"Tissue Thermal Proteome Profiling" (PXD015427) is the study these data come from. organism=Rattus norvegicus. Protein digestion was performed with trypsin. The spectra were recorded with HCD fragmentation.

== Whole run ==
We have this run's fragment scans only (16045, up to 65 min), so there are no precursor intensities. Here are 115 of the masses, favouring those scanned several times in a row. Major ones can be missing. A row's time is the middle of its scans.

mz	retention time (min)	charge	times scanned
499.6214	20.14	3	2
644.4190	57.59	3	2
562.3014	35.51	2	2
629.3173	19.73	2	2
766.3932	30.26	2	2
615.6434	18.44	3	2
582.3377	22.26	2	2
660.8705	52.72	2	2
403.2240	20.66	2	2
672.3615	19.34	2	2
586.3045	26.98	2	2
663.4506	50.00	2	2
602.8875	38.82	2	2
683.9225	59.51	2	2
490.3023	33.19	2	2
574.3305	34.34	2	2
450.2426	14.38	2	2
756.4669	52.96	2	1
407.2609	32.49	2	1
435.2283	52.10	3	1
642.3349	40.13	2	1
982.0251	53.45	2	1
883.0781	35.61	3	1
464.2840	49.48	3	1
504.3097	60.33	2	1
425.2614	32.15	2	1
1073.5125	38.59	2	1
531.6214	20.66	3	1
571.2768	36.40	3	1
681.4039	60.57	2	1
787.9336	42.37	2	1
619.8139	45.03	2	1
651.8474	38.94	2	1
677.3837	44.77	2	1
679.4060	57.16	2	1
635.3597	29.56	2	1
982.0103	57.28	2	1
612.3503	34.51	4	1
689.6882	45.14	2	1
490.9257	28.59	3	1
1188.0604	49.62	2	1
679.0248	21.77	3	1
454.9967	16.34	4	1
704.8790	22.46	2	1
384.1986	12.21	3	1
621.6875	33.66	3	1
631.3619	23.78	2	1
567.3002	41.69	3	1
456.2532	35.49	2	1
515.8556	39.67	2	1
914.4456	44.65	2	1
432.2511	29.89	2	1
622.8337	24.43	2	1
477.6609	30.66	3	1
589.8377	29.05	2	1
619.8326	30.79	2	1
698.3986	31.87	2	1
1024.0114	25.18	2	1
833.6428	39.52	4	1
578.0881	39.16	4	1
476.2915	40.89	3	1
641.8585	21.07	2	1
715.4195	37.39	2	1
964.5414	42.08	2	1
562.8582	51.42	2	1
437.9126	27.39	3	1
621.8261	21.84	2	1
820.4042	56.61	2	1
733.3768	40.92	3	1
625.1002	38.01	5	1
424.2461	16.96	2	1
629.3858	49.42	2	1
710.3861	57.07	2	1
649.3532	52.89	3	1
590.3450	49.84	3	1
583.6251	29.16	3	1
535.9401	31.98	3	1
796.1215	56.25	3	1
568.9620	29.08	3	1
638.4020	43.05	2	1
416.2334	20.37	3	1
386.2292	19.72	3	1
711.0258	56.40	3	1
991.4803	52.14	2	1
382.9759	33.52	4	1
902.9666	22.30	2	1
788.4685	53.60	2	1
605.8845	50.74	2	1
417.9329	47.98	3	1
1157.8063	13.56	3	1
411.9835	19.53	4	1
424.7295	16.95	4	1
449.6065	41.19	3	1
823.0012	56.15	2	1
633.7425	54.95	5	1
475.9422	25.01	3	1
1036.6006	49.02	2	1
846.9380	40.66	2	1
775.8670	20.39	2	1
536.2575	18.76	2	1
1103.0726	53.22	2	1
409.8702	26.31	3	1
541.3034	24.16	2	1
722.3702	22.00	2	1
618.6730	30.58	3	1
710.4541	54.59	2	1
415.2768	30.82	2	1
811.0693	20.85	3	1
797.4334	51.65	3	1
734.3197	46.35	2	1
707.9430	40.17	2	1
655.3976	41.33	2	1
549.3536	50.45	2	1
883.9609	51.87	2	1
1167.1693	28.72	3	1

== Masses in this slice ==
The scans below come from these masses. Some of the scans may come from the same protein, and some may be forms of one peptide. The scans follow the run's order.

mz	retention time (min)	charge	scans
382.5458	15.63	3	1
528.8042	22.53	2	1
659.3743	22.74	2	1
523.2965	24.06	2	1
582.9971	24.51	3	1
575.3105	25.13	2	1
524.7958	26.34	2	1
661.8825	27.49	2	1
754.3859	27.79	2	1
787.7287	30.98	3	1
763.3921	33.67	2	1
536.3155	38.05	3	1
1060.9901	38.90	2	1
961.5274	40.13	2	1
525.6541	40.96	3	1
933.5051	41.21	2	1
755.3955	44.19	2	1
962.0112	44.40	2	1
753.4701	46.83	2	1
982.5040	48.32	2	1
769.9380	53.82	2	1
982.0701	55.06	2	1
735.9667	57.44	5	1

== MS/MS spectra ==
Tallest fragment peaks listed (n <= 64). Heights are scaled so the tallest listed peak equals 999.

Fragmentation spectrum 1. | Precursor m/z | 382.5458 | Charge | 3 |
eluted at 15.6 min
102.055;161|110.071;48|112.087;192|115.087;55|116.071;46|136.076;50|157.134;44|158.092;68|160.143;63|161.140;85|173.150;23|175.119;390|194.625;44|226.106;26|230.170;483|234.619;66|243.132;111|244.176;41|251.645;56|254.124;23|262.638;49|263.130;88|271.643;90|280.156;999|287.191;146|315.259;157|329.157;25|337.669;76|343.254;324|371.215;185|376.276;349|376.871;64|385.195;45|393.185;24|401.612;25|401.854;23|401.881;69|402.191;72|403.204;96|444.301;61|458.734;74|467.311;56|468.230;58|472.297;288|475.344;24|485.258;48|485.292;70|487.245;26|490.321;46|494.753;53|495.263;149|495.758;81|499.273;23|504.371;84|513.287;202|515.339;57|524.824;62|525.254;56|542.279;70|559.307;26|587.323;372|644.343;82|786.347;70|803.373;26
Ions assigned: 175.119 -> y1; 194.625 -> y3^2; 251.645 -> y4^2; 559.307 -> y5; 280.156 -> y5^2; 337.669 -> y6^2; 803.373 -> y7; 402.191 -> y7^2; 343.254 -> b1; 472.297 -> b2; 587.323 -> b3; 644.343 -> b4; 158.092 -> y1-17; 371.215 -> y3-17; 485.258 -> y4-17; 243.132 -> y4-17^2; 542.279 -> y5-17; 271.643 -> y5-17^2; 329.157 -> y6-17^2; 786.347 -> y7-17; 393.185 -> y7-18^2; 315.259 -> a1; 444.301 -> a2; 376.871 -> precursor-17^3; 385.195 -> internal GNGR; 102.055 -> imm. E; 112.087 -> imm. R-17; 230.170 -> intact tag
Best match: (tmt)-IEDGNGRR (confidence 99%)
Source protein: Adaptin ear-binding coat-associated protein 2 (Necap2, Q6P756)

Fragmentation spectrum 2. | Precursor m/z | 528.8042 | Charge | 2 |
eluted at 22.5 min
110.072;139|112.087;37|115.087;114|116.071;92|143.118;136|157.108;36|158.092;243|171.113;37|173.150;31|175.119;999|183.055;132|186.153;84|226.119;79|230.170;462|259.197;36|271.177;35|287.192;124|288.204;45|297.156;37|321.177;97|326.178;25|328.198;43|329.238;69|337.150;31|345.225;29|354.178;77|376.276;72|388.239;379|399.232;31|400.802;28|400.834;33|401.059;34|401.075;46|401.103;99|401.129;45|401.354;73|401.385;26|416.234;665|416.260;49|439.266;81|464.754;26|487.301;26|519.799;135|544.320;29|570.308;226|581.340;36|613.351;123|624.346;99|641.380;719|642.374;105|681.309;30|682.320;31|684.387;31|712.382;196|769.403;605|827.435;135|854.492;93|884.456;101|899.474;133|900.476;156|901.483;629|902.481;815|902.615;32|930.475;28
Ions assigned: 175.119 -> y1; 288.204 -> y2; 345.225 -> y3; 416.260 -> y4; 487.301 -> y5; 544.320 -> y6; 287.192 -> b1; 416.234 -> b2; 570.308 -> b4; 712.382 -> b6; 769.403 -> b7; 157.108 -> y1-18; 158.092 -> y1-17; 271.177 -> y2-17; 328.198 -> y3-17; 399.232 -> y4-17; 624.346 -> y7-17; 259.197 -> a1; 388.239 -> a2; 684.387 -> a6; 519.799 -> precursor-18^2; 143.118 -> internal GI-28; 171.113 -> internal GI; 226.119 -> internal PGA; 297.156 -> internal PGAA; 354.178 -> internal PGAAG; 112.087 -> imm. R-17; 230.170 -> intact tag
Best match: (tmt)-GEPGAAGIR (confidence 99%)
Source protein: Complement C1q subcomponent subunit A (C1qa, P31720)

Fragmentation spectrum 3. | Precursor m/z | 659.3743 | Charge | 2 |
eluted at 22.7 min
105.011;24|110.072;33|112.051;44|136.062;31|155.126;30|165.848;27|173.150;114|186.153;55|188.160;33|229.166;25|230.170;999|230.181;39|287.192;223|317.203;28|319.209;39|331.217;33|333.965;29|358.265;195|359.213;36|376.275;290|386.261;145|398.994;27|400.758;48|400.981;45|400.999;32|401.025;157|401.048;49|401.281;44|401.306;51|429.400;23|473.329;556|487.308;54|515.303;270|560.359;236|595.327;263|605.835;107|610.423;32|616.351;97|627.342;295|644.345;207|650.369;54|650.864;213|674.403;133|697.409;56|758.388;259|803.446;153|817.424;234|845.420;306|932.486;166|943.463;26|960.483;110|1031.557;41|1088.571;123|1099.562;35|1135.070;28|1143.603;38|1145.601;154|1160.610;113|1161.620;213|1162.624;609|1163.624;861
Ions assigned: 376.275 -> y1; 473.329 -> y2; 560.359 -> y3; 674.403 -> y4; 803.446 -> y5; 932.486 -> y6; 1031.557 -> y7; 287.192 -> b1; 386.261 -> b2; 515.303 -> b3; 644.345 -> b4; 758.388 -> b5; 845.420 -> b6; 358.265 -> a2; 487.308 -> a3; 616.351 -> a4; 817.424 -> a6; 650.369 -> precursor-18^2; 650.864 -> precursor-17^2; 230.170 -> intact tag
Best match: (tmt)-GVEENSPK(tmt) (confidence 99%)
Source protein: AarF domain containing kinase 5 (Adck5, G3V9I7)

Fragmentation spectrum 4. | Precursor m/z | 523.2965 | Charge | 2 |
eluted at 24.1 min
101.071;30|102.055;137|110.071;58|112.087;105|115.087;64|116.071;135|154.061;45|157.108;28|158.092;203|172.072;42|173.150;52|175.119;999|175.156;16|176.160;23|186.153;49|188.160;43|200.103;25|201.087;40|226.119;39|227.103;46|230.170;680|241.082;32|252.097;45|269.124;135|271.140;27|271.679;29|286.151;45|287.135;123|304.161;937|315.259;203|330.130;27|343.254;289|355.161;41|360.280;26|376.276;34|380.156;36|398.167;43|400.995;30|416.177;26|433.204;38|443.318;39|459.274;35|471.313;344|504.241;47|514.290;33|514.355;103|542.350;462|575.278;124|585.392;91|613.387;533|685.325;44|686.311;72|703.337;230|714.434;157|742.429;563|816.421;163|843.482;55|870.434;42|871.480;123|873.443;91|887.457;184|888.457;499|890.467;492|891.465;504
Ions assigned: 175.119 -> y1; 304.161 -> y2; 433.204 -> y3; 504.241 -> y4; 575.278 -> y5; 703.337 -> y6; 343.254 -> b1; 471.313 -> b2; 542.350 -> b3; 613.387 -> b4; 742.429 -> b5; 871.480 -> b6; 157.108 -> y1-18; 158.092 -> y1-17; 286.151 -> y2-18; 287.135 -> y2-17; 416.177 -> y3-17; 685.325 -> y6-18; 686.311 -> y6-17; 315.259 -> a1; 443.318 -> a2; 514.355 -> a3; 585.392 -> a4; 714.434 -> a5; 843.482 -> a6; 514.290 -> precursor-18^2; 200.103 -> internal QA; 201.087 -> internal AE; 271.140 -> internal QAA; 330.130 -> internal AEE; 101.071 -> imm. Q; 102.055 -> imm. E; 112.087 -> imm. R-17; 230.170 -> intact tag
Best match: (tmt)-LQAAEER (confidence 99%)
Source protein: Serine/threonine-protein phosphatase (Ppp3cc, E2CWF0)

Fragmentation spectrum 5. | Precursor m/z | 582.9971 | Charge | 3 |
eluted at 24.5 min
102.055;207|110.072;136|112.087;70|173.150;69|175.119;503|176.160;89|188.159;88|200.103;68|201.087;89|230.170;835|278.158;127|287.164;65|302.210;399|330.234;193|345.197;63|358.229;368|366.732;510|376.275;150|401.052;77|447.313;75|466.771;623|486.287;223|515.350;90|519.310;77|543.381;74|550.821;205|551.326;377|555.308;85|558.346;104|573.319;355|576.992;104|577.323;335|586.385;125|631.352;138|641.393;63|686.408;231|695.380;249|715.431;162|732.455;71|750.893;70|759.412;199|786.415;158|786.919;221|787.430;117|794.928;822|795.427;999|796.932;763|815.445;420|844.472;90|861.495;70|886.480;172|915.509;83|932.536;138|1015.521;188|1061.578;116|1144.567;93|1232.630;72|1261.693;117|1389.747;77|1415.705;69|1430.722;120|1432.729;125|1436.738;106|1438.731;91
Ions assigned: 175.119 -> y1; 302.210 -> y3^2; 732.455 -> y4; 366.732 -> y4^2; 861.495 -> y5; 932.536 -> y6; 466.771 -> y6^2; 1061.578 -> y7; 1261.693 -> y9; 631.352 -> y9^2; 1389.747 -> y10; 695.380 -> y10^2; 358.229 -> b1; 486.287 -> b2; 573.319 -> b3; 686.408 -> b4; 815.445 -> b5; 886.480 -> b6; 1015.521 -> b7; 1144.567 -> b8; 515.350 -> y2-17; 586.385 -> y3-17; 715.431 -> y4-17; 844.472 -> y5-17; 915.509 -> y6-17; 555.308 -> b3-18; 330.234 -> a1; 576.992 -> precursor-18^3; 577.323 -> precursor-17^3; 201.087 -> internal EA; 558.346 -> internal EAK(tmt); 102.055 -> imm. E; 112.087 -> imm. R-17; 230.170 -> intact tag
Best match: (tmt)-QQSLEAEEAK(tmt)R (confidence 99%)
Source protein: Drebrin (Dbn1, Q07266)

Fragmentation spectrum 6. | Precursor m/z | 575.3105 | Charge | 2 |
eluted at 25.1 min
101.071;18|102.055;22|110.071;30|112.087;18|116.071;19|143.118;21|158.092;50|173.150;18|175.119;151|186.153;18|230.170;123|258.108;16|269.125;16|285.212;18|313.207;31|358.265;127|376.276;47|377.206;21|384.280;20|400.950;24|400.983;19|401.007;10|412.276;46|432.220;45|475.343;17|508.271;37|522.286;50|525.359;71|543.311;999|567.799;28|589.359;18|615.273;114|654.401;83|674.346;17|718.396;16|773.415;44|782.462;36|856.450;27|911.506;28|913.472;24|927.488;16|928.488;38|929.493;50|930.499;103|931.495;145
Ions assigned: 175.119 -> y1; 432.220 -> y3; 674.346 -> y5; 773.415 -> y6; 377.206 -> b1; 589.359 -> b3; 718.396 -> b4; 158.092 -> y1-17; 412.276 -> b2-64; 525.359 -> b3-64; 654.401 -> b4-64; 782.462 -> b5-64; 911.506 -> b6-64; 543.311 -> precursor-64^2; 101.071 -> imm. Q; 102.055 -> imm. E; 112.087 -> imm. R-17; 230.170 -> intact tag
Best match: (tmt)-M(ox)VLEQER (confidence 90%)
Source protein: Kinesin-1 heavy chain (Kif5b, Q2PQA9)

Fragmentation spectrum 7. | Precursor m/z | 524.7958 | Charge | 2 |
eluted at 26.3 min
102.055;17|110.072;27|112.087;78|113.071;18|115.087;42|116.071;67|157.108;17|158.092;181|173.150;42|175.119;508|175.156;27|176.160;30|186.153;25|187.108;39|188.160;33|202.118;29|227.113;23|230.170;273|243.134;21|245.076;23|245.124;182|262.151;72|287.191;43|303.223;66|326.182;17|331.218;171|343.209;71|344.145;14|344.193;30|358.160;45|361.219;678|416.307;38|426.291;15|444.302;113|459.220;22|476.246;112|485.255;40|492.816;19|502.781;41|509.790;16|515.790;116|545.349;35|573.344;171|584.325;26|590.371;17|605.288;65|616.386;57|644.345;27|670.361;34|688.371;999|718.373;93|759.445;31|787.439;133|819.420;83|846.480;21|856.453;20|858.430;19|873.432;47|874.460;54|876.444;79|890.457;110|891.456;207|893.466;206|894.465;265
Ions assigned: 175.119 -> y1; 262.151 -> y2; 361.219 -> y3; 476.246 -> y4; 605.288 -> y5; 718.373 -> y6; 331.218 -> b1; 444.302 -> b2; 573.344 -> b3; 688.371 -> b4; 787.439 -> b5; 157.108 -> y1-18; 158.092 -> y1-17; 245.124 -> y2-17; 343.209 -> y3-18; 344.193 -> y3-17; 459.220 -> y4-17; 426.291 -> b2-18; 670.361 -> b4-18; 856.453 -> b6-18; 303.223 -> a1; 416.307 -> a2; 545.349 -> a3; 759.445 -> a5; 515.790 -> precursor-18^2; 187.108 -> internal VS; 243.134 -> internal IE; 245.076 -> internal ED; 344.145 -> internal EDV; 358.160 -> internal IED; 102.055 -> imm. E; 112.087 -> imm. R-17; 230.170 -> intact tag
Best match: (tmt)-TIEDVSR (confidence 99%)
Source protein: E3 ubiquitin-protein ligase UHRF (Uhrf2, A0ABK0LZ93)

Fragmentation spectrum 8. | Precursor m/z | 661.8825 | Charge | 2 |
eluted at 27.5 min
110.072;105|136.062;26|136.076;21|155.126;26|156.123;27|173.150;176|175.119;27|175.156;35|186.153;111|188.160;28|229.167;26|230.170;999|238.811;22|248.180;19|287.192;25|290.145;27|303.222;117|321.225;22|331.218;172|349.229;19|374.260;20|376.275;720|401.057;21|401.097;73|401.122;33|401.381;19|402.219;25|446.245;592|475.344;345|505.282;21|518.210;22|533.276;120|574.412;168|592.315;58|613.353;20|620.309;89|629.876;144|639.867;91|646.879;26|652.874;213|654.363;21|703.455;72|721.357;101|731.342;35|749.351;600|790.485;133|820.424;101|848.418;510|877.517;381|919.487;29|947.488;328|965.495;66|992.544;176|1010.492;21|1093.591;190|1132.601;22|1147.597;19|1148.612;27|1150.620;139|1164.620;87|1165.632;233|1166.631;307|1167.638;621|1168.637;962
Ions assigned: 376.275 -> y1; 475.344 -> y2; 574.412 -> y3; 703.455 -> y4; 790.485 -> y5; 877.517 -> y6; 992.544 -> y7; 331.218 -> b1; 446.245 -> b2; 533.276 -> b3; 620.309 -> b4; 749.351 -> b5; 848.418 -> b6; 947.488 -> b7; 731.342 -> b5-18; 303.222 -> a1; 505.282 -> a3; 592.315 -> a4; 721.357 -> a5; 820.424 -> a6; 919.487 -> a7; 652.874 -> precursor-18^2; 230.170 -> intact tag
Best match: (tmt)-TDSSEVVK(tmt) (confidence 99%)
Source protein: E3 ubiquitin-protein ligase UHRF (Uhrf2, A0ABK0LZ93)

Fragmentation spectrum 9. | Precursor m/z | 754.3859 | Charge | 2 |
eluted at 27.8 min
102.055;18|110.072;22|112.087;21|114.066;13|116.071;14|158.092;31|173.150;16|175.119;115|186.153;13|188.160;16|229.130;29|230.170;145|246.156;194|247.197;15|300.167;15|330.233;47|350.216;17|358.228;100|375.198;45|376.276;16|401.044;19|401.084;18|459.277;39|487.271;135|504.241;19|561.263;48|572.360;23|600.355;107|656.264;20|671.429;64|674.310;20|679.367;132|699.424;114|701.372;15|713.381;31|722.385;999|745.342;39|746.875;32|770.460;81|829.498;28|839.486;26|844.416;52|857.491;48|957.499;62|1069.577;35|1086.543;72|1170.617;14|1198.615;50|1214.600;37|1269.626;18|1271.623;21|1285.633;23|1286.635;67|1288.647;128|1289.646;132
Ions assigned: 175.119 -> y1; 246.156 -> y2; 375.198 -> y3; 504.241 -> y4; 358.228 -> b1; 487.271 -> b2; 600.355 -> b3; 699.424 -> b4; 770.460 -> b5; 857.491 -> b6; 158.092 -> y1-17; 229.130 -> y2-17; 674.310 -> y6-64; 745.342 -> y7-64; 844.416 -> y8-64; 957.499 -> y9-64; 1086.543 -> y10-64; 839.486 -> b6-18; 1069.577 -> b8-64; 1198.615 -> b9-64; 330.233 -> a1; 459.277 -> a2; 572.360 -> a3; 671.429 -> a4; 829.498 -> a6; 722.385 -> precursor-64^2; 102.055 -> imm. E; 112.087 -> imm. R-17; 230.170 -> intact tag
Best match: (tmt)-QELVASM(ox)EEAR (confidence 99%)
Source protein: Plectin (Plec, P30427)

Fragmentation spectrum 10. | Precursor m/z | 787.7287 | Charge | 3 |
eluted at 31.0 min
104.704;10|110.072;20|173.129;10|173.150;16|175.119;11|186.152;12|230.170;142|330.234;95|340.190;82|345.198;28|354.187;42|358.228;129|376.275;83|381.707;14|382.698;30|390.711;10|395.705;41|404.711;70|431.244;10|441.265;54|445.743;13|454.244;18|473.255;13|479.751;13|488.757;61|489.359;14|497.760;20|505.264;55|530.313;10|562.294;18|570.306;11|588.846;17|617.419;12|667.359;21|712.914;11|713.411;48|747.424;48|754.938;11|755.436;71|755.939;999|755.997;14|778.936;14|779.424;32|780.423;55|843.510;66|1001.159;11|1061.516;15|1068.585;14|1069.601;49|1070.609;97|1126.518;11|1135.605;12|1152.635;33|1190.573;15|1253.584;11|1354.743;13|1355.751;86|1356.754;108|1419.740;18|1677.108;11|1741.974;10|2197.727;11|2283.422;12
Ions assigned: 175.119 -> y1; 562.294 -> y5; 1253.584 -> y11; 345.198 -> b1; 473.255 -> b2; 570.306 -> b3; 354.187 -> b4^2; 404.711 -> b5^2; 454.244 -> b6^2; 497.760 -> b7^2; 1061.516 -> y10-64; 395.705 -> b5-18^2; 488.757 -> b7-18^2; 110.072 -> imm. H; 230.170 -> intact tag
Best match: (tmt)-DQPHTVSIQSSEM(ox)IATNTR at M+1 (confidence 90%)
Source protein: Similar to CG31653-PA, isoform CRA_a (Bltp3b, A6IFS5)

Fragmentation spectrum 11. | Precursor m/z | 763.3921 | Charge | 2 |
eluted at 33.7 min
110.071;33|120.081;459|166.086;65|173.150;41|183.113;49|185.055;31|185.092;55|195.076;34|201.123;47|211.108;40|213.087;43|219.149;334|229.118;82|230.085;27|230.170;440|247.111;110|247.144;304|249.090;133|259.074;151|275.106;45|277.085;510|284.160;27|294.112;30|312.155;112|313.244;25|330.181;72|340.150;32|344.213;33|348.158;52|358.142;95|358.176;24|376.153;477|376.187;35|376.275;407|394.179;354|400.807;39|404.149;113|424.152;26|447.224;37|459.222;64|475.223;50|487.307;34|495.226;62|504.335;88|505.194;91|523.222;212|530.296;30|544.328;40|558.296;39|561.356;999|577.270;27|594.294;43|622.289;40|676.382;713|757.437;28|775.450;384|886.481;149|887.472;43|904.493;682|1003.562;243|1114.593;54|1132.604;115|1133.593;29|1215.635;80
Ions assigned: 376.275 -> y1; 504.335 -> y2; 561.356 -> y3; 676.382 -> y4; 775.450 -> y5; 904.493 -> y6; 1003.562 -> y7; 1132.604 -> y8; 247.144 -> b2; 394.179 -> b3; 523.222 -> b4; 622.289 -> b5; 487.307 -> y2-17; 544.328 -> y3-17; 757.437 -> y5-18; 886.481 -> y6-18; 887.472 -> y6-17; 1114.593 -> y8-18; 558.296 -> y8-17^2; 1215.635 -> y9-64; 330.181 -> b3-64; 459.222 -> b4-64; 219.149 -> a2; 495.226 -> a4; 594.294 -> a5; 201.123 -> internal EV-28; 211.108 -> internal EV-18; 229.118 -> internal EV; 247.111 -> internal VM(ox); 249.090 -> internal M(ox)E-28; 259.074 -> internal M(ox)E-18; 277.085 -> internal M(ox)E; 358.142 -> internal VM(ox)E-18; 376.153 -> internal VM(ox)E; 475.223 -> internal VM(ox)EV; 505.194 -> internal M(ox)EVE; 120.081 -> imm. F; 230.170 -> intact tag
Best match: FVM(ox)EVEVDGQK(tmt) (confidence 99%)
Source protein: Interleukin enhancer-binding factor 3 (Ilf3, Q9JIL3) (or a close relative)

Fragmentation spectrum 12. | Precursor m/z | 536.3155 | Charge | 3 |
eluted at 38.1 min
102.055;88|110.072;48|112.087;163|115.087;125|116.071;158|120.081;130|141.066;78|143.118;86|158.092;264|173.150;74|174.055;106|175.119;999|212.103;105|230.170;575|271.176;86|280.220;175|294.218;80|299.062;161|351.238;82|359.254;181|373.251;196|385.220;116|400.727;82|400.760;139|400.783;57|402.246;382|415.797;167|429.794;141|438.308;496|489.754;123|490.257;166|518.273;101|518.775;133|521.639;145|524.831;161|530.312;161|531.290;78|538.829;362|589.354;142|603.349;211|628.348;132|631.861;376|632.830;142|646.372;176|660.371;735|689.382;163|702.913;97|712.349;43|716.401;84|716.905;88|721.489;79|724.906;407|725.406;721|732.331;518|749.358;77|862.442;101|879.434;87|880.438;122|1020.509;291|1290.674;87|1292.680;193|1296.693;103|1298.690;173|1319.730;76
Ions assigned: 175.119 -> y1; 402.246 -> y4; 531.290 -> y5; 749.358 -> y6; 862.442 -> y7; 1020.509 -> y9; 294.218 -> b1^2; 373.251 -> b3^2; 429.794 -> b4^2; 538.829 -> b5^2; 603.349 -> b6^2; 631.861 -> b7^2; 1319.730 -> b8; 660.371 -> b8^2; 158.092 -> y1-17; 271.176 -> y2-17; 385.220 -> y4-17; 732.331 -> y6-17; 530.312 -> precursor-18^3; 102.055 -> imm. E; 112.087 -> imm. R-17; 230.170 -> intact tag
Best match: (tmt)-K(tmt)GTLW(diox)EGGIR (confidence 90%)
Source protein: Arylsulfatase B (Arsb, P50430)

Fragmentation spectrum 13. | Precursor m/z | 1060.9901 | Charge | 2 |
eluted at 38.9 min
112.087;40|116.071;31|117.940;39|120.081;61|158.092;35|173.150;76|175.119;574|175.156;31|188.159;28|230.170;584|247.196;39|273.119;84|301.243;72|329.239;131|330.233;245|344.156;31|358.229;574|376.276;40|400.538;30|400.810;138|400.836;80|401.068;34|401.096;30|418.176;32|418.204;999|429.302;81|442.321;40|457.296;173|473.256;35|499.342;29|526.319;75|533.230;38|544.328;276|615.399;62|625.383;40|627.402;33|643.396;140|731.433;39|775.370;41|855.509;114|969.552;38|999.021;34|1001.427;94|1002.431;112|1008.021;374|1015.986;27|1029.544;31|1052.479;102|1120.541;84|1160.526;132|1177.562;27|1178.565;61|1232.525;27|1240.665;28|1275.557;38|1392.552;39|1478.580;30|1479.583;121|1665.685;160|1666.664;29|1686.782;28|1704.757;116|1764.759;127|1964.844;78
Ions assigned: 175.119 -> y1; 418.204 -> y4; 533.230 -> y5; 1001.427 -> y9; 1478.580 -> y13; 358.229 -> b1; 457.296 -> b2; 544.328 -> b3; 643.396 -> b4; 1120.541 -> b8; 1177.562 -> b9; 158.092 -> y1-17; 273.119 -> y2-17; 344.156 -> y3-17; 526.319 -> b3-18; 625.383 -> b4-18; 330.233 -> a1; 429.302 -> a2; 615.399 -> a4; 1052.479 -> precursor-17^2; 112.087 -> imm. R-17; 120.081 -> imm. F; 230.170 -> intact tag; 1002.431 -> y9 iso1
Best match: (tmt)-QVSVSC(cam)TEGFTYDGADR (confidence 98%)
Source protein: Sushi, von Willebrand factor type A, EGF and pentraxin domain-containing protein 1 (Svep1, P0C6B8)

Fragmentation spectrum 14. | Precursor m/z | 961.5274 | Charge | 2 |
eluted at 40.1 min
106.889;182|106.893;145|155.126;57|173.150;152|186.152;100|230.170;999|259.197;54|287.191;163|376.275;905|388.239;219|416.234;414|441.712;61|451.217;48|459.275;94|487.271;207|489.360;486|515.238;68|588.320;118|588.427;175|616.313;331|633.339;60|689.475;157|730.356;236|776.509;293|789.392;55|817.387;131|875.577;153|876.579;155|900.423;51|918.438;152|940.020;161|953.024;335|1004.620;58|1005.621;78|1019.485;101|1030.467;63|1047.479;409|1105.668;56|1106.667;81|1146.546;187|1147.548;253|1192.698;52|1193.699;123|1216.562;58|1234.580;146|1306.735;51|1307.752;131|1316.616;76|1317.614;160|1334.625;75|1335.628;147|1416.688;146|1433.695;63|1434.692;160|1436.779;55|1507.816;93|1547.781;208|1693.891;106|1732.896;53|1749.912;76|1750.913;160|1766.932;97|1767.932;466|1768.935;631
Ions assigned: 376.275 -> y1; 489.360 -> y2; 588.427 -> y3; 689.475 -> y4; 776.509 -> y5; 875.577 -> y6; 1004.620 -> y7; 1105.668 -> y8; 1192.698 -> y9; 1306.735 -> y10; 287.191 -> b1; 416.234 -> b2; 487.271 -> b3; 616.313 -> b4; 730.356 -> b5; 817.387 -> b6; 918.438 -> b7; 1047.479 -> b8; 1146.546 -> b9; 1334.625 -> b11; 1433.695 -> b12; 900.423 -> b7-18; 1216.562 -> b10-17; 1316.616 -> b11-18; 259.197 -> a1; 388.239 -> a2; 459.275 -> a3; 588.320 -> a4; 789.392 -> a6; 1019.485 -> a8; 230.170 -> intact tag; 876.579 -> y6 iso1; 1147.548 -> b9 iso1
Best match: (tmt)-GEAENSTEVSTVLK(tmt) (confidence 99%)
Source protein: Serine/threonine-protein kinase N1 (Pkn1, Q63433)

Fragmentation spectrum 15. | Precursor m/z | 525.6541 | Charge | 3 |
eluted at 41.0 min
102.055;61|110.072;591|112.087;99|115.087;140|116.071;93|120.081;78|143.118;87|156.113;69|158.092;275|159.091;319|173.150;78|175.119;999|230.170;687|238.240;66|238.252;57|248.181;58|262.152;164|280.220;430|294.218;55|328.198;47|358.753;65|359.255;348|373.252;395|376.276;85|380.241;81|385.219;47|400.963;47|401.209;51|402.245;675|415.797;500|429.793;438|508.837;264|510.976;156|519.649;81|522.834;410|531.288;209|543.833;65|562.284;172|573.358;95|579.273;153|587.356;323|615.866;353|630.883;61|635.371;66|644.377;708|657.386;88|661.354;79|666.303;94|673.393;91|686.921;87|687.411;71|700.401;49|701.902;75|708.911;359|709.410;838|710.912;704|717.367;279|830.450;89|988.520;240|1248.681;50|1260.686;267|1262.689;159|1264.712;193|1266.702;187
Relative to scan 12, the neutral mass is about 31.98 Da lighter. Recurring here: that scan's b1^2, b3^2, b4^2, y1, y4 and y5. Shifted by that mass, divided by the ion's charge: scan 12's b5^2 to 522.834, b6^2 to 587.356, b7^2 to 615.866, b8^2 to 644.377, y6 to 717.367.
Ions assigned: 175.119 -> y1; 402.245 -> y4; 531.288 -> y5; 717.367 -> y6; 830.450 -> y7; 988.520 -> y9; 294.218 -> b1^2; 373.252 -> b3^2; 429.793 -> b4^2; 522.834 -> b5^2; 587.356 -> b6^2; 615.866 -> b7^2; 644.377 -> b8^2; 158.092 -> y1-17; 328.198 -> y3-17; 385.219 -> y4-17; 635.371 -> b8-18^2; 519.649 -> precursor-18^3; 102.055 -> imm. E; 112.087 -> imm. R-17; 159.091 -> imm. W; 230.170 -> intact tag
Best match: (tmt)-K(tmt)GTLWEGGIR (confidence 99%)
Source protein: Arylsulfatase B (Arsb, P50430)

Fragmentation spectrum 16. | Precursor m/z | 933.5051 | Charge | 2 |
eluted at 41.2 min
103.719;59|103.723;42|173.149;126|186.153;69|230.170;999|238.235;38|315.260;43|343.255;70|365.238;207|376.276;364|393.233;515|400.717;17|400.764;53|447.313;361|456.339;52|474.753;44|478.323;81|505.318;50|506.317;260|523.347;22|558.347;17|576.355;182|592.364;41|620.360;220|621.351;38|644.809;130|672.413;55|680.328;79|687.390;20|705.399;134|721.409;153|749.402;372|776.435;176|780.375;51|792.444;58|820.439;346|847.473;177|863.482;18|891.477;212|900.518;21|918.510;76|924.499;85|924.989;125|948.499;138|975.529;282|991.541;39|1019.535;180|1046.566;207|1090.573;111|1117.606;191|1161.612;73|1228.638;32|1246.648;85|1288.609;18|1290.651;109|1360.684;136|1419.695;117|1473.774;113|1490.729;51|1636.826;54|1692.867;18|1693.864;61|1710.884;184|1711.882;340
Ions assigned: 376.276 -> y1; 447.313 -> y2; 576.355 -> y3; 705.399 -> y4; 776.435 -> y5; 847.473 -> y6; 918.510 -> y7; 975.529 -> y8; 1046.566 -> y9; 1117.606 -> y10; 1246.648 -> y11; 1360.684 -> y12; 1473.774 -> y13; 393.233 -> b1; 506.317 -> b2; 620.360 -> b3; 749.402 -> b4; 820.439 -> b5; 891.477 -> b6; 948.499 -> b7; 1019.535 -> b8; 1090.573 -> b9; 1161.612 -> b10; 1290.651 -> b11; 1419.695 -> b12; 1490.729 -> b13; 558.347 -> y3-18; 687.390 -> y4-18; 1228.638 -> y11-18; 365.238 -> a1; 478.323 -> a2; 592.364 -> a3; 721.409 -> a4; 792.444 -> a5; 863.482 -> a6; 991.541 -> a8; 924.499 -> precursor-18^2; 924.989 -> precursor-17^2; 230.170 -> intact tag
Best match: (tmt)-YLNEAAGAAAEEAK(tmt) (confidence 99%)
Source protein: 5'-3' exoribonuclease 1 (Xrn1, D4ABN8)

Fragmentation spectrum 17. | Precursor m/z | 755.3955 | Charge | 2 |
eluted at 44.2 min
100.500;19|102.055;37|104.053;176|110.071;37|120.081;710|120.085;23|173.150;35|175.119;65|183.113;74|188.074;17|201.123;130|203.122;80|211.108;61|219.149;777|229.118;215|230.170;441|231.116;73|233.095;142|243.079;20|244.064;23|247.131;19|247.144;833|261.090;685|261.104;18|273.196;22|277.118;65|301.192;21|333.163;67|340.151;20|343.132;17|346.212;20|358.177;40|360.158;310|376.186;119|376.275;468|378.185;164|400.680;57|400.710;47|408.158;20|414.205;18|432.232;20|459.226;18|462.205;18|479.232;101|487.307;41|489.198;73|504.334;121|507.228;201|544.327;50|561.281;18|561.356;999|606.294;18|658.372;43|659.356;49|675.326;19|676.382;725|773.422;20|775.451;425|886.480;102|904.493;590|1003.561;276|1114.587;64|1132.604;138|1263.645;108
Against scan 11, this peptide measures about 15.99 Da lighter. The peaks in common include that scan's y1, y2, y3, y4, y5, y6, y7 and y8. Moved by the same mass: that scan's b3 to 378.185, b4 to 507.228, b5 to 606.294.
Ions assigned: 376.275 -> y1; 504.334 -> y2; 561.356 -> y3; 676.382 -> y4; 775.451 -> y5; 904.493 -> y6; 1003.561 -> y7; 1132.604 -> y8; 1263.645 -> y9; 247.144 -> b2; 378.185 -> b3; 507.228 -> b4; 606.294 -> b5; 487.307 -> y2-17; 544.327 -> y3-17; 658.372 -> y4-18; 659.356 -> y4-17; 886.480 -> y6-18; 1114.587 -> y8-18; 219.149 -> a2; 479.232 -> a4; 201.123 -> internal EV-28; 203.122 -> internal VM-28; 211.108 -> internal EV-18; 229.118 -> internal EV; 231.116 -> internal VM; 233.095 -> internal ME-28; 243.079 -> internal ME-18; 261.090 -> internal ME; 360.158 -> internal VME; 459.226 -> internal VMEV; 489.198 -> internal MEVE; 102.055 -> imm. E; 104.053 -> imm. M; 120.081 -> imm. F; 230.170 -> intact tag
Best match: FVMEVEVDGQK(tmt) (confidence 99%)
Source protein: Interleukin enhancer-binding factor 3 (Ilf3, Q9JIL3) (or a close relative)

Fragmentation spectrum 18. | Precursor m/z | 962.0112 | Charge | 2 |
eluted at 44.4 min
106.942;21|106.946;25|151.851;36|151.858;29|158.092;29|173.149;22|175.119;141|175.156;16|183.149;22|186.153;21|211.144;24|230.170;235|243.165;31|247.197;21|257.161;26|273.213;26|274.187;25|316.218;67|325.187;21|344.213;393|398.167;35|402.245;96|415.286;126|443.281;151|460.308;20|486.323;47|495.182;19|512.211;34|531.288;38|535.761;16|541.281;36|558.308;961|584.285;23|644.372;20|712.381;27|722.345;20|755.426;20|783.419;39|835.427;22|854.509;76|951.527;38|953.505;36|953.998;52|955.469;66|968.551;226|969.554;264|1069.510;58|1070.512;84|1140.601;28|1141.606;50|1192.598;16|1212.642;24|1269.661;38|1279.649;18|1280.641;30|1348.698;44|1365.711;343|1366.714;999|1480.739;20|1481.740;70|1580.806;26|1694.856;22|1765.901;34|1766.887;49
Ions assigned: 175.119 -> y1; 274.187 -> y2; 402.245 -> y3; 531.288 -> y4; 644.372 -> y5; 854.509 -> y7; 968.551 -> y8; 1140.601 -> y10; 1365.711 -> y13; 1480.739 -> y14; 344.213 -> b1; 443.281 -> b2; 558.308 -> b3; 712.381 -> b5; 783.419 -> b6; 955.469 -> b8; 1069.510 -> b9; 1279.649 -> b11; 158.092 -> y1-17; 257.161 -> y2-17; 951.527 -> y8-17; 541.281 -> b3-17; 316.218 -> a1; 415.286 -> a2; 755.426 -> a6; 953.505 -> precursor-17^2; 183.149 -> internal PL-28; 211.144 -> internal PL; 325.187 -> internal NPL; 398.167 -> internal PGAGD; 512.211 -> internal PGAGDN; 230.170 -> intact tag; 953.998 -> precursor-17^2 iso1; 969.554 -> y8 iso1
Best match: (tmt)-NVDPGAGDNPLIEQVR (confidence 99%)
Source protein: Elongator complex protein 5 (Elp5, B0BMU7)

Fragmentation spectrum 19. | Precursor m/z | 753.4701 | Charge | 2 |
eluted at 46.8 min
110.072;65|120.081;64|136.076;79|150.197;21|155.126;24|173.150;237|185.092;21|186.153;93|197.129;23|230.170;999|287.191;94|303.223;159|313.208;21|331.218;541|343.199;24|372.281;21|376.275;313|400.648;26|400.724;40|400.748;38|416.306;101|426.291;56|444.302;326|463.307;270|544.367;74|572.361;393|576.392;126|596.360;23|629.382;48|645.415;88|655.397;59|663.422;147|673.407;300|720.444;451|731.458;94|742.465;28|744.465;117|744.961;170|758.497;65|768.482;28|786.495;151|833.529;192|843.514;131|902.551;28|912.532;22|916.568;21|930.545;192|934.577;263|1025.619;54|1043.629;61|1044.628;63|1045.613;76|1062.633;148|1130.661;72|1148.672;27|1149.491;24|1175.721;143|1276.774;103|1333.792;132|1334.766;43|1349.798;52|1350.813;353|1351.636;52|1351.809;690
Ions assigned: 376.275 -> y1; 463.307 -> y2; 576.392 -> y3; 663.422 -> y4; 720.444 -> y5; 833.529 -> y6; 934.577 -> y7; 1062.633 -> y8; 1175.721 -> y9; 331.218 -> b1; 444.302 -> b2; 572.361 -> b3; 673.407 -> b4; 786.495 -> b5; 843.514 -> b6; 930.545 -> b7; 1043.629 -> b8; 1130.661 -> b9; 645.415 -> y4-18; 916.568 -> y7-18; 1044.628 -> y8-18; 1045.613 -> y8-17; 426.291 -> b2-18; 655.397 -> b4-18; 768.482 -> b5-18; 912.532 -> b7-18; 1025.619 -> b8-18; 303.223 -> a1; 416.306 -> a2; 544.367 -> a3; 758.497 -> a5; 902.551 -> a7; 744.465 -> precursor-18^2; 744.961 -> precursor-17^2; 343.199 -> internal IQT; 230.170 -> intact tag
Best match: (tmt)-TIQTLGSLSK(tmt) (confidence 99%)
Source protein: Ras GTPase-activating protein 3 (Rasa3, Q9QYJ2)

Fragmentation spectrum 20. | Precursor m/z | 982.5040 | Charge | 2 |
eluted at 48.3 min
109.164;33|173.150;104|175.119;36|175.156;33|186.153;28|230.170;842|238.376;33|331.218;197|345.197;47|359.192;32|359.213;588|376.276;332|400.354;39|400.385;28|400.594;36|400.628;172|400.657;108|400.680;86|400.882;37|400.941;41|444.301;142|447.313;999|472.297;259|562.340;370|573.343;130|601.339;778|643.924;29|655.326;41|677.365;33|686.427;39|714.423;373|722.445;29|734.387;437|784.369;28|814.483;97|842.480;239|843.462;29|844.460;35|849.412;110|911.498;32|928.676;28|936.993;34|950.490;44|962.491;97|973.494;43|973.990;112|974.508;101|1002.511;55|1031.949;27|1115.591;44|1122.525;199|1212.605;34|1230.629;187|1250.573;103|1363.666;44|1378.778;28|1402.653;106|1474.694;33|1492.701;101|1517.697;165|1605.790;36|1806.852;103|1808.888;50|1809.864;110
Ions assigned: 376.276 -> y1; 447.313 -> y2; 562.340 -> y3; 677.365 -> y4; 734.387 -> y5; 849.412 -> y6; 962.491 -> y7; 1122.525 -> y8; 1250.573 -> y9; 1363.666 -> y10; 1492.701 -> y11; 1605.790 -> y12; 359.213 -> b1; 472.297 -> b2; 601.339 -> b3; 714.423 -> b4; 842.480 -> b5; 1002.511 -> b6; 1115.591 -> b7; 1230.629 -> b8; 1402.653 -> b10; 1517.697 -> b11; 1474.694 -> y11-18; 1212.605 -> b8-18; 331.218 -> a1; 444.301 -> a2; 573.343 -> a3; 686.427 -> a4; 814.483 -> a5; 973.494 -> precursor-18^2; 973.990 -> precursor-17^2; 230.170 -> intact tag
Best match: (tmt)-ELELQC(cam)LDGDDAK(tmt) (confidence 99%)
Source protein: Band 3 anion transport protein (Slc4a1, P23562)

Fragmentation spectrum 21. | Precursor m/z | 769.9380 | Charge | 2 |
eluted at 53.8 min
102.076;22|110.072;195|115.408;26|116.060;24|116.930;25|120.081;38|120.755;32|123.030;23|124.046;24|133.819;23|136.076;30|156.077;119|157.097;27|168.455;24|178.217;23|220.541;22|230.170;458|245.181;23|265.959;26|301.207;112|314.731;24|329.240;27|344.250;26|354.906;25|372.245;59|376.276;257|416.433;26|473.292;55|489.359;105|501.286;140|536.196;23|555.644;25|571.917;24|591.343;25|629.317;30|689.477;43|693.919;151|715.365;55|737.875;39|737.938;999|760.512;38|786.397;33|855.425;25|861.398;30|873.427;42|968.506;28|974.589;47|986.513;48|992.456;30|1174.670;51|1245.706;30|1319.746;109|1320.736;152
Ions assigned: 376.276 -> y1; 489.359 -> y2; 689.477 -> y4; 760.512 -> y5; 301.207 -> b1; 372.245 -> b2; 501.286 -> b3; 974.589 -> y7-64; 1174.670 -> y9-64; 715.365 -> b5-64; 786.397 -> b6-64; 873.427 -> b7-64; 986.513 -> b8-64; 344.250 -> a2; 473.292 -> a3; 737.938 -> precursor-64^2; 230.170 -> intact tag
Best match: (tmt)-AAEMM(ox)ASLLK(tmt) (confidence 50%); else (tmt)-AAEM(ox)MASLLK(tmt) (confidence 45%)
Source protein: Kinesin-1 heavy chain (Kif5b, Q2PQA9)

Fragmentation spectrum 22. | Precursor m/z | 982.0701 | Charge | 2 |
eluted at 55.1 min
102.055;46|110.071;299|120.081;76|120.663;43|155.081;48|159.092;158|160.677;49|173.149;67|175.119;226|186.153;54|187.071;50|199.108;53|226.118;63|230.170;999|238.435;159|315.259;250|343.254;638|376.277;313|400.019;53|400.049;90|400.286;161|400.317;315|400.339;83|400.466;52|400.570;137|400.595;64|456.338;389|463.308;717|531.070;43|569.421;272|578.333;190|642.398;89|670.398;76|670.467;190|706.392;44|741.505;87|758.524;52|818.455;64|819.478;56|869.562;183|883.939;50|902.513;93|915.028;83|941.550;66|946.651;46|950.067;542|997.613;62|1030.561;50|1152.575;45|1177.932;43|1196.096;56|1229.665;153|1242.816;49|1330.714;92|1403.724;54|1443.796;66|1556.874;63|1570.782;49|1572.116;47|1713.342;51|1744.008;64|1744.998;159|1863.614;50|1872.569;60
Ions assigned: 376.277 -> y1; 463.308 -> y2; 578.333 -> y3; 706.392 -> y4; 819.478 -> y5; 343.254 -> b1; 456.338 -> b2; 569.421 -> b3; 670.467 -> b4; 741.505 -> b5; 869.562 -> b6; 997.613 -> b7; 902.513 -> y6-64; 1229.665 -> y9-64; 1330.714 -> y10-64; 1443.796 -> y11-64; 1556.874 -> y12-64; 315.259 -> a1; 950.067 -> precursor-64^2; 230.170 -> intact tag
Best match: (tmt)-LLLTAQQM(ox)LQDSK(tmt) (confidence 99%)
Source protein: Serine/threonine-protein kinase N1 (Pkn1, Q63433)

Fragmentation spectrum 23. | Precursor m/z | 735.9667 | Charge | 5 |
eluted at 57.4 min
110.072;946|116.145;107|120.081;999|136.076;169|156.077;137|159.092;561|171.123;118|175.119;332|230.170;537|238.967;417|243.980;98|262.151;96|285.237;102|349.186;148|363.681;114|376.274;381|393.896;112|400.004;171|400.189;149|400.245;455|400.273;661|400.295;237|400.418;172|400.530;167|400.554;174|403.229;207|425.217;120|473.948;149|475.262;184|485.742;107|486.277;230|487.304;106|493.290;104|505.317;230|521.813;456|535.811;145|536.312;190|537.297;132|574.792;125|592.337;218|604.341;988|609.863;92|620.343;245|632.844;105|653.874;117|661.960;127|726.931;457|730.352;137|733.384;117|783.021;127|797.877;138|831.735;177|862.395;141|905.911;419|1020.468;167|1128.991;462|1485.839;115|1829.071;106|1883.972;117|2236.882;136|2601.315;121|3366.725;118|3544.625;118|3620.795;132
Ions assigned: 175.119 -> y1; 262.151 -> y2; 475.262 -> y4; 797.877 -> y14^2; 862.395 -> y15^2; 905.911 -> y16^2; 486.277 -> b7^2; 535.811 -> b8^2; 604.341 -> b9^2; 403.229 -> b9^3; 653.874 -> b10^2; 473.948 -> b11^3; 110.072 -> imm. H; 120.081 -> imm. F; 230.170 -> intact tag; 536.312 -> b8^2 iso1
Best match: (tmt)-SALRGEQVHVLGC(cam)EVSEEEFREGLGSDVNSR at M+1 (confidence 90%)
Source protein: Elongator complex protein 5 (Elp5, B0BMU7)

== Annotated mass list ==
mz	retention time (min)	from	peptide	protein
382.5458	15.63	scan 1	(tmt)-IEDGNGRR	Necap2
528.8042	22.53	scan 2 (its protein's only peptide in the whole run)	(tmt)-GEPGAAGIR	C1qa (rests on one peptide)
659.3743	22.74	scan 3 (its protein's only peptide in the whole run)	(tmt)-GVEENSPK(tmt)	Adck5 (rests on one peptide)
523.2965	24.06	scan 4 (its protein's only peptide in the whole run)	(tmt)-LQAAEER	Ppp3cc (rests on one peptide)
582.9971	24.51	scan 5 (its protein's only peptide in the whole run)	(tmt)-QQSLEAEEAK(tmt)R	Dbn1 (rests on one peptide)
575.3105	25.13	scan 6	(tmt)-M(ox)VLEQER	Kif5b
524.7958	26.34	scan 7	(tmt)-TIEDVSR	Uhrf2
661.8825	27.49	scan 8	(tmt)-TDSSEVVK(tmt)	Uhrf2
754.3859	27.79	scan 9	(tmt)-QELVASM(ox)EEAR	Plec
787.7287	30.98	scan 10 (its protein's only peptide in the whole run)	(tmt)-DQPHTVSIQSSEM(ox)IATNTR at M+1	Bltp3b (rests on one peptide)
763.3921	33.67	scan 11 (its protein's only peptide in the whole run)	FVM(ox)EVEVDGQK(tmt)	Ilf3 (or a close relative) (rests on one peptide)
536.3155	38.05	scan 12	(tmt)-K(tmt)GTLW(diox)EGGIR	Arsb
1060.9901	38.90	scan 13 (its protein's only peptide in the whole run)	(tmt)-QVSVSC(cam)TEGFTYDGADR	Svep1 (rests on one peptide)
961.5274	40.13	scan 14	(tmt)-GEAENSTEVSTVLK(tmt)	Pkn1
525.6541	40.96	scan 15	(tmt)-K(tmt)GTLWEGGIR	Arsb
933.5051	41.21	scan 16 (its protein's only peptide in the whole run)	(tmt)-YLNEAAGAAAEEAK(tmt)	Xrn1 (rests on one peptide)
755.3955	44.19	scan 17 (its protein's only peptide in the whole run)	FVMEVEVDGQK(tmt)	Ilf3 (or a close relative) (rests on one peptide)
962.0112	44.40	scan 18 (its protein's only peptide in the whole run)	(tmt)-NVDPGAGDNPLIEQVR	Elp5 (rests on one peptide)
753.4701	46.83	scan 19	(tmt)-TIQTLGSLSK(tmt)	Rasa3
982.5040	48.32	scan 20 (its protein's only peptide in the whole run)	(tmt)-ELELQC(cam)LDGDDAK(tmt)	Slc4a1 (rests on one peptide)
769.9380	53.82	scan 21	(tmt)-AAEMM(ox)ASLLK(tmt) (site uncertain)	Kif5b
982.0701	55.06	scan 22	(tmt)-LLLTAQQM(ox)LQDSK(tmt)	Pkn1
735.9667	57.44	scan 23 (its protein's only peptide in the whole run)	(tmt)-SALRGEQVHVLGC(cam)EVSEEEFREGLGSDVNSR at M+1	Elp5 (rests on one peptide)

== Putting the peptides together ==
- Scans 6 and 21: 2 peptides of Kinesin-1 heavy chain (Kif5b, Q2PQA9). These scans cover residues 551-560 and 740-746 of its 963 residues.
- Scans 7 and 8: 2 peptides of E3 ubiquitin-protein ligase UHRF (Uhrf2, A0ABK0LZ93). These scans cover residues 15-21 and 396-403 of its 804 residues.
- Scans 14 and 22: 2 peptides of Serine/threonine-protein kinase N1 (Pkn1, Q63433). These scans cover residues 162-174 and 386-399 of its 946 residues.
- Scans 18 and 23: 2 peptides of Elongator complex protein 5 (Elp5, B0BMU7). These scans cover residues 51-81 and 151-166 of its 320 residues.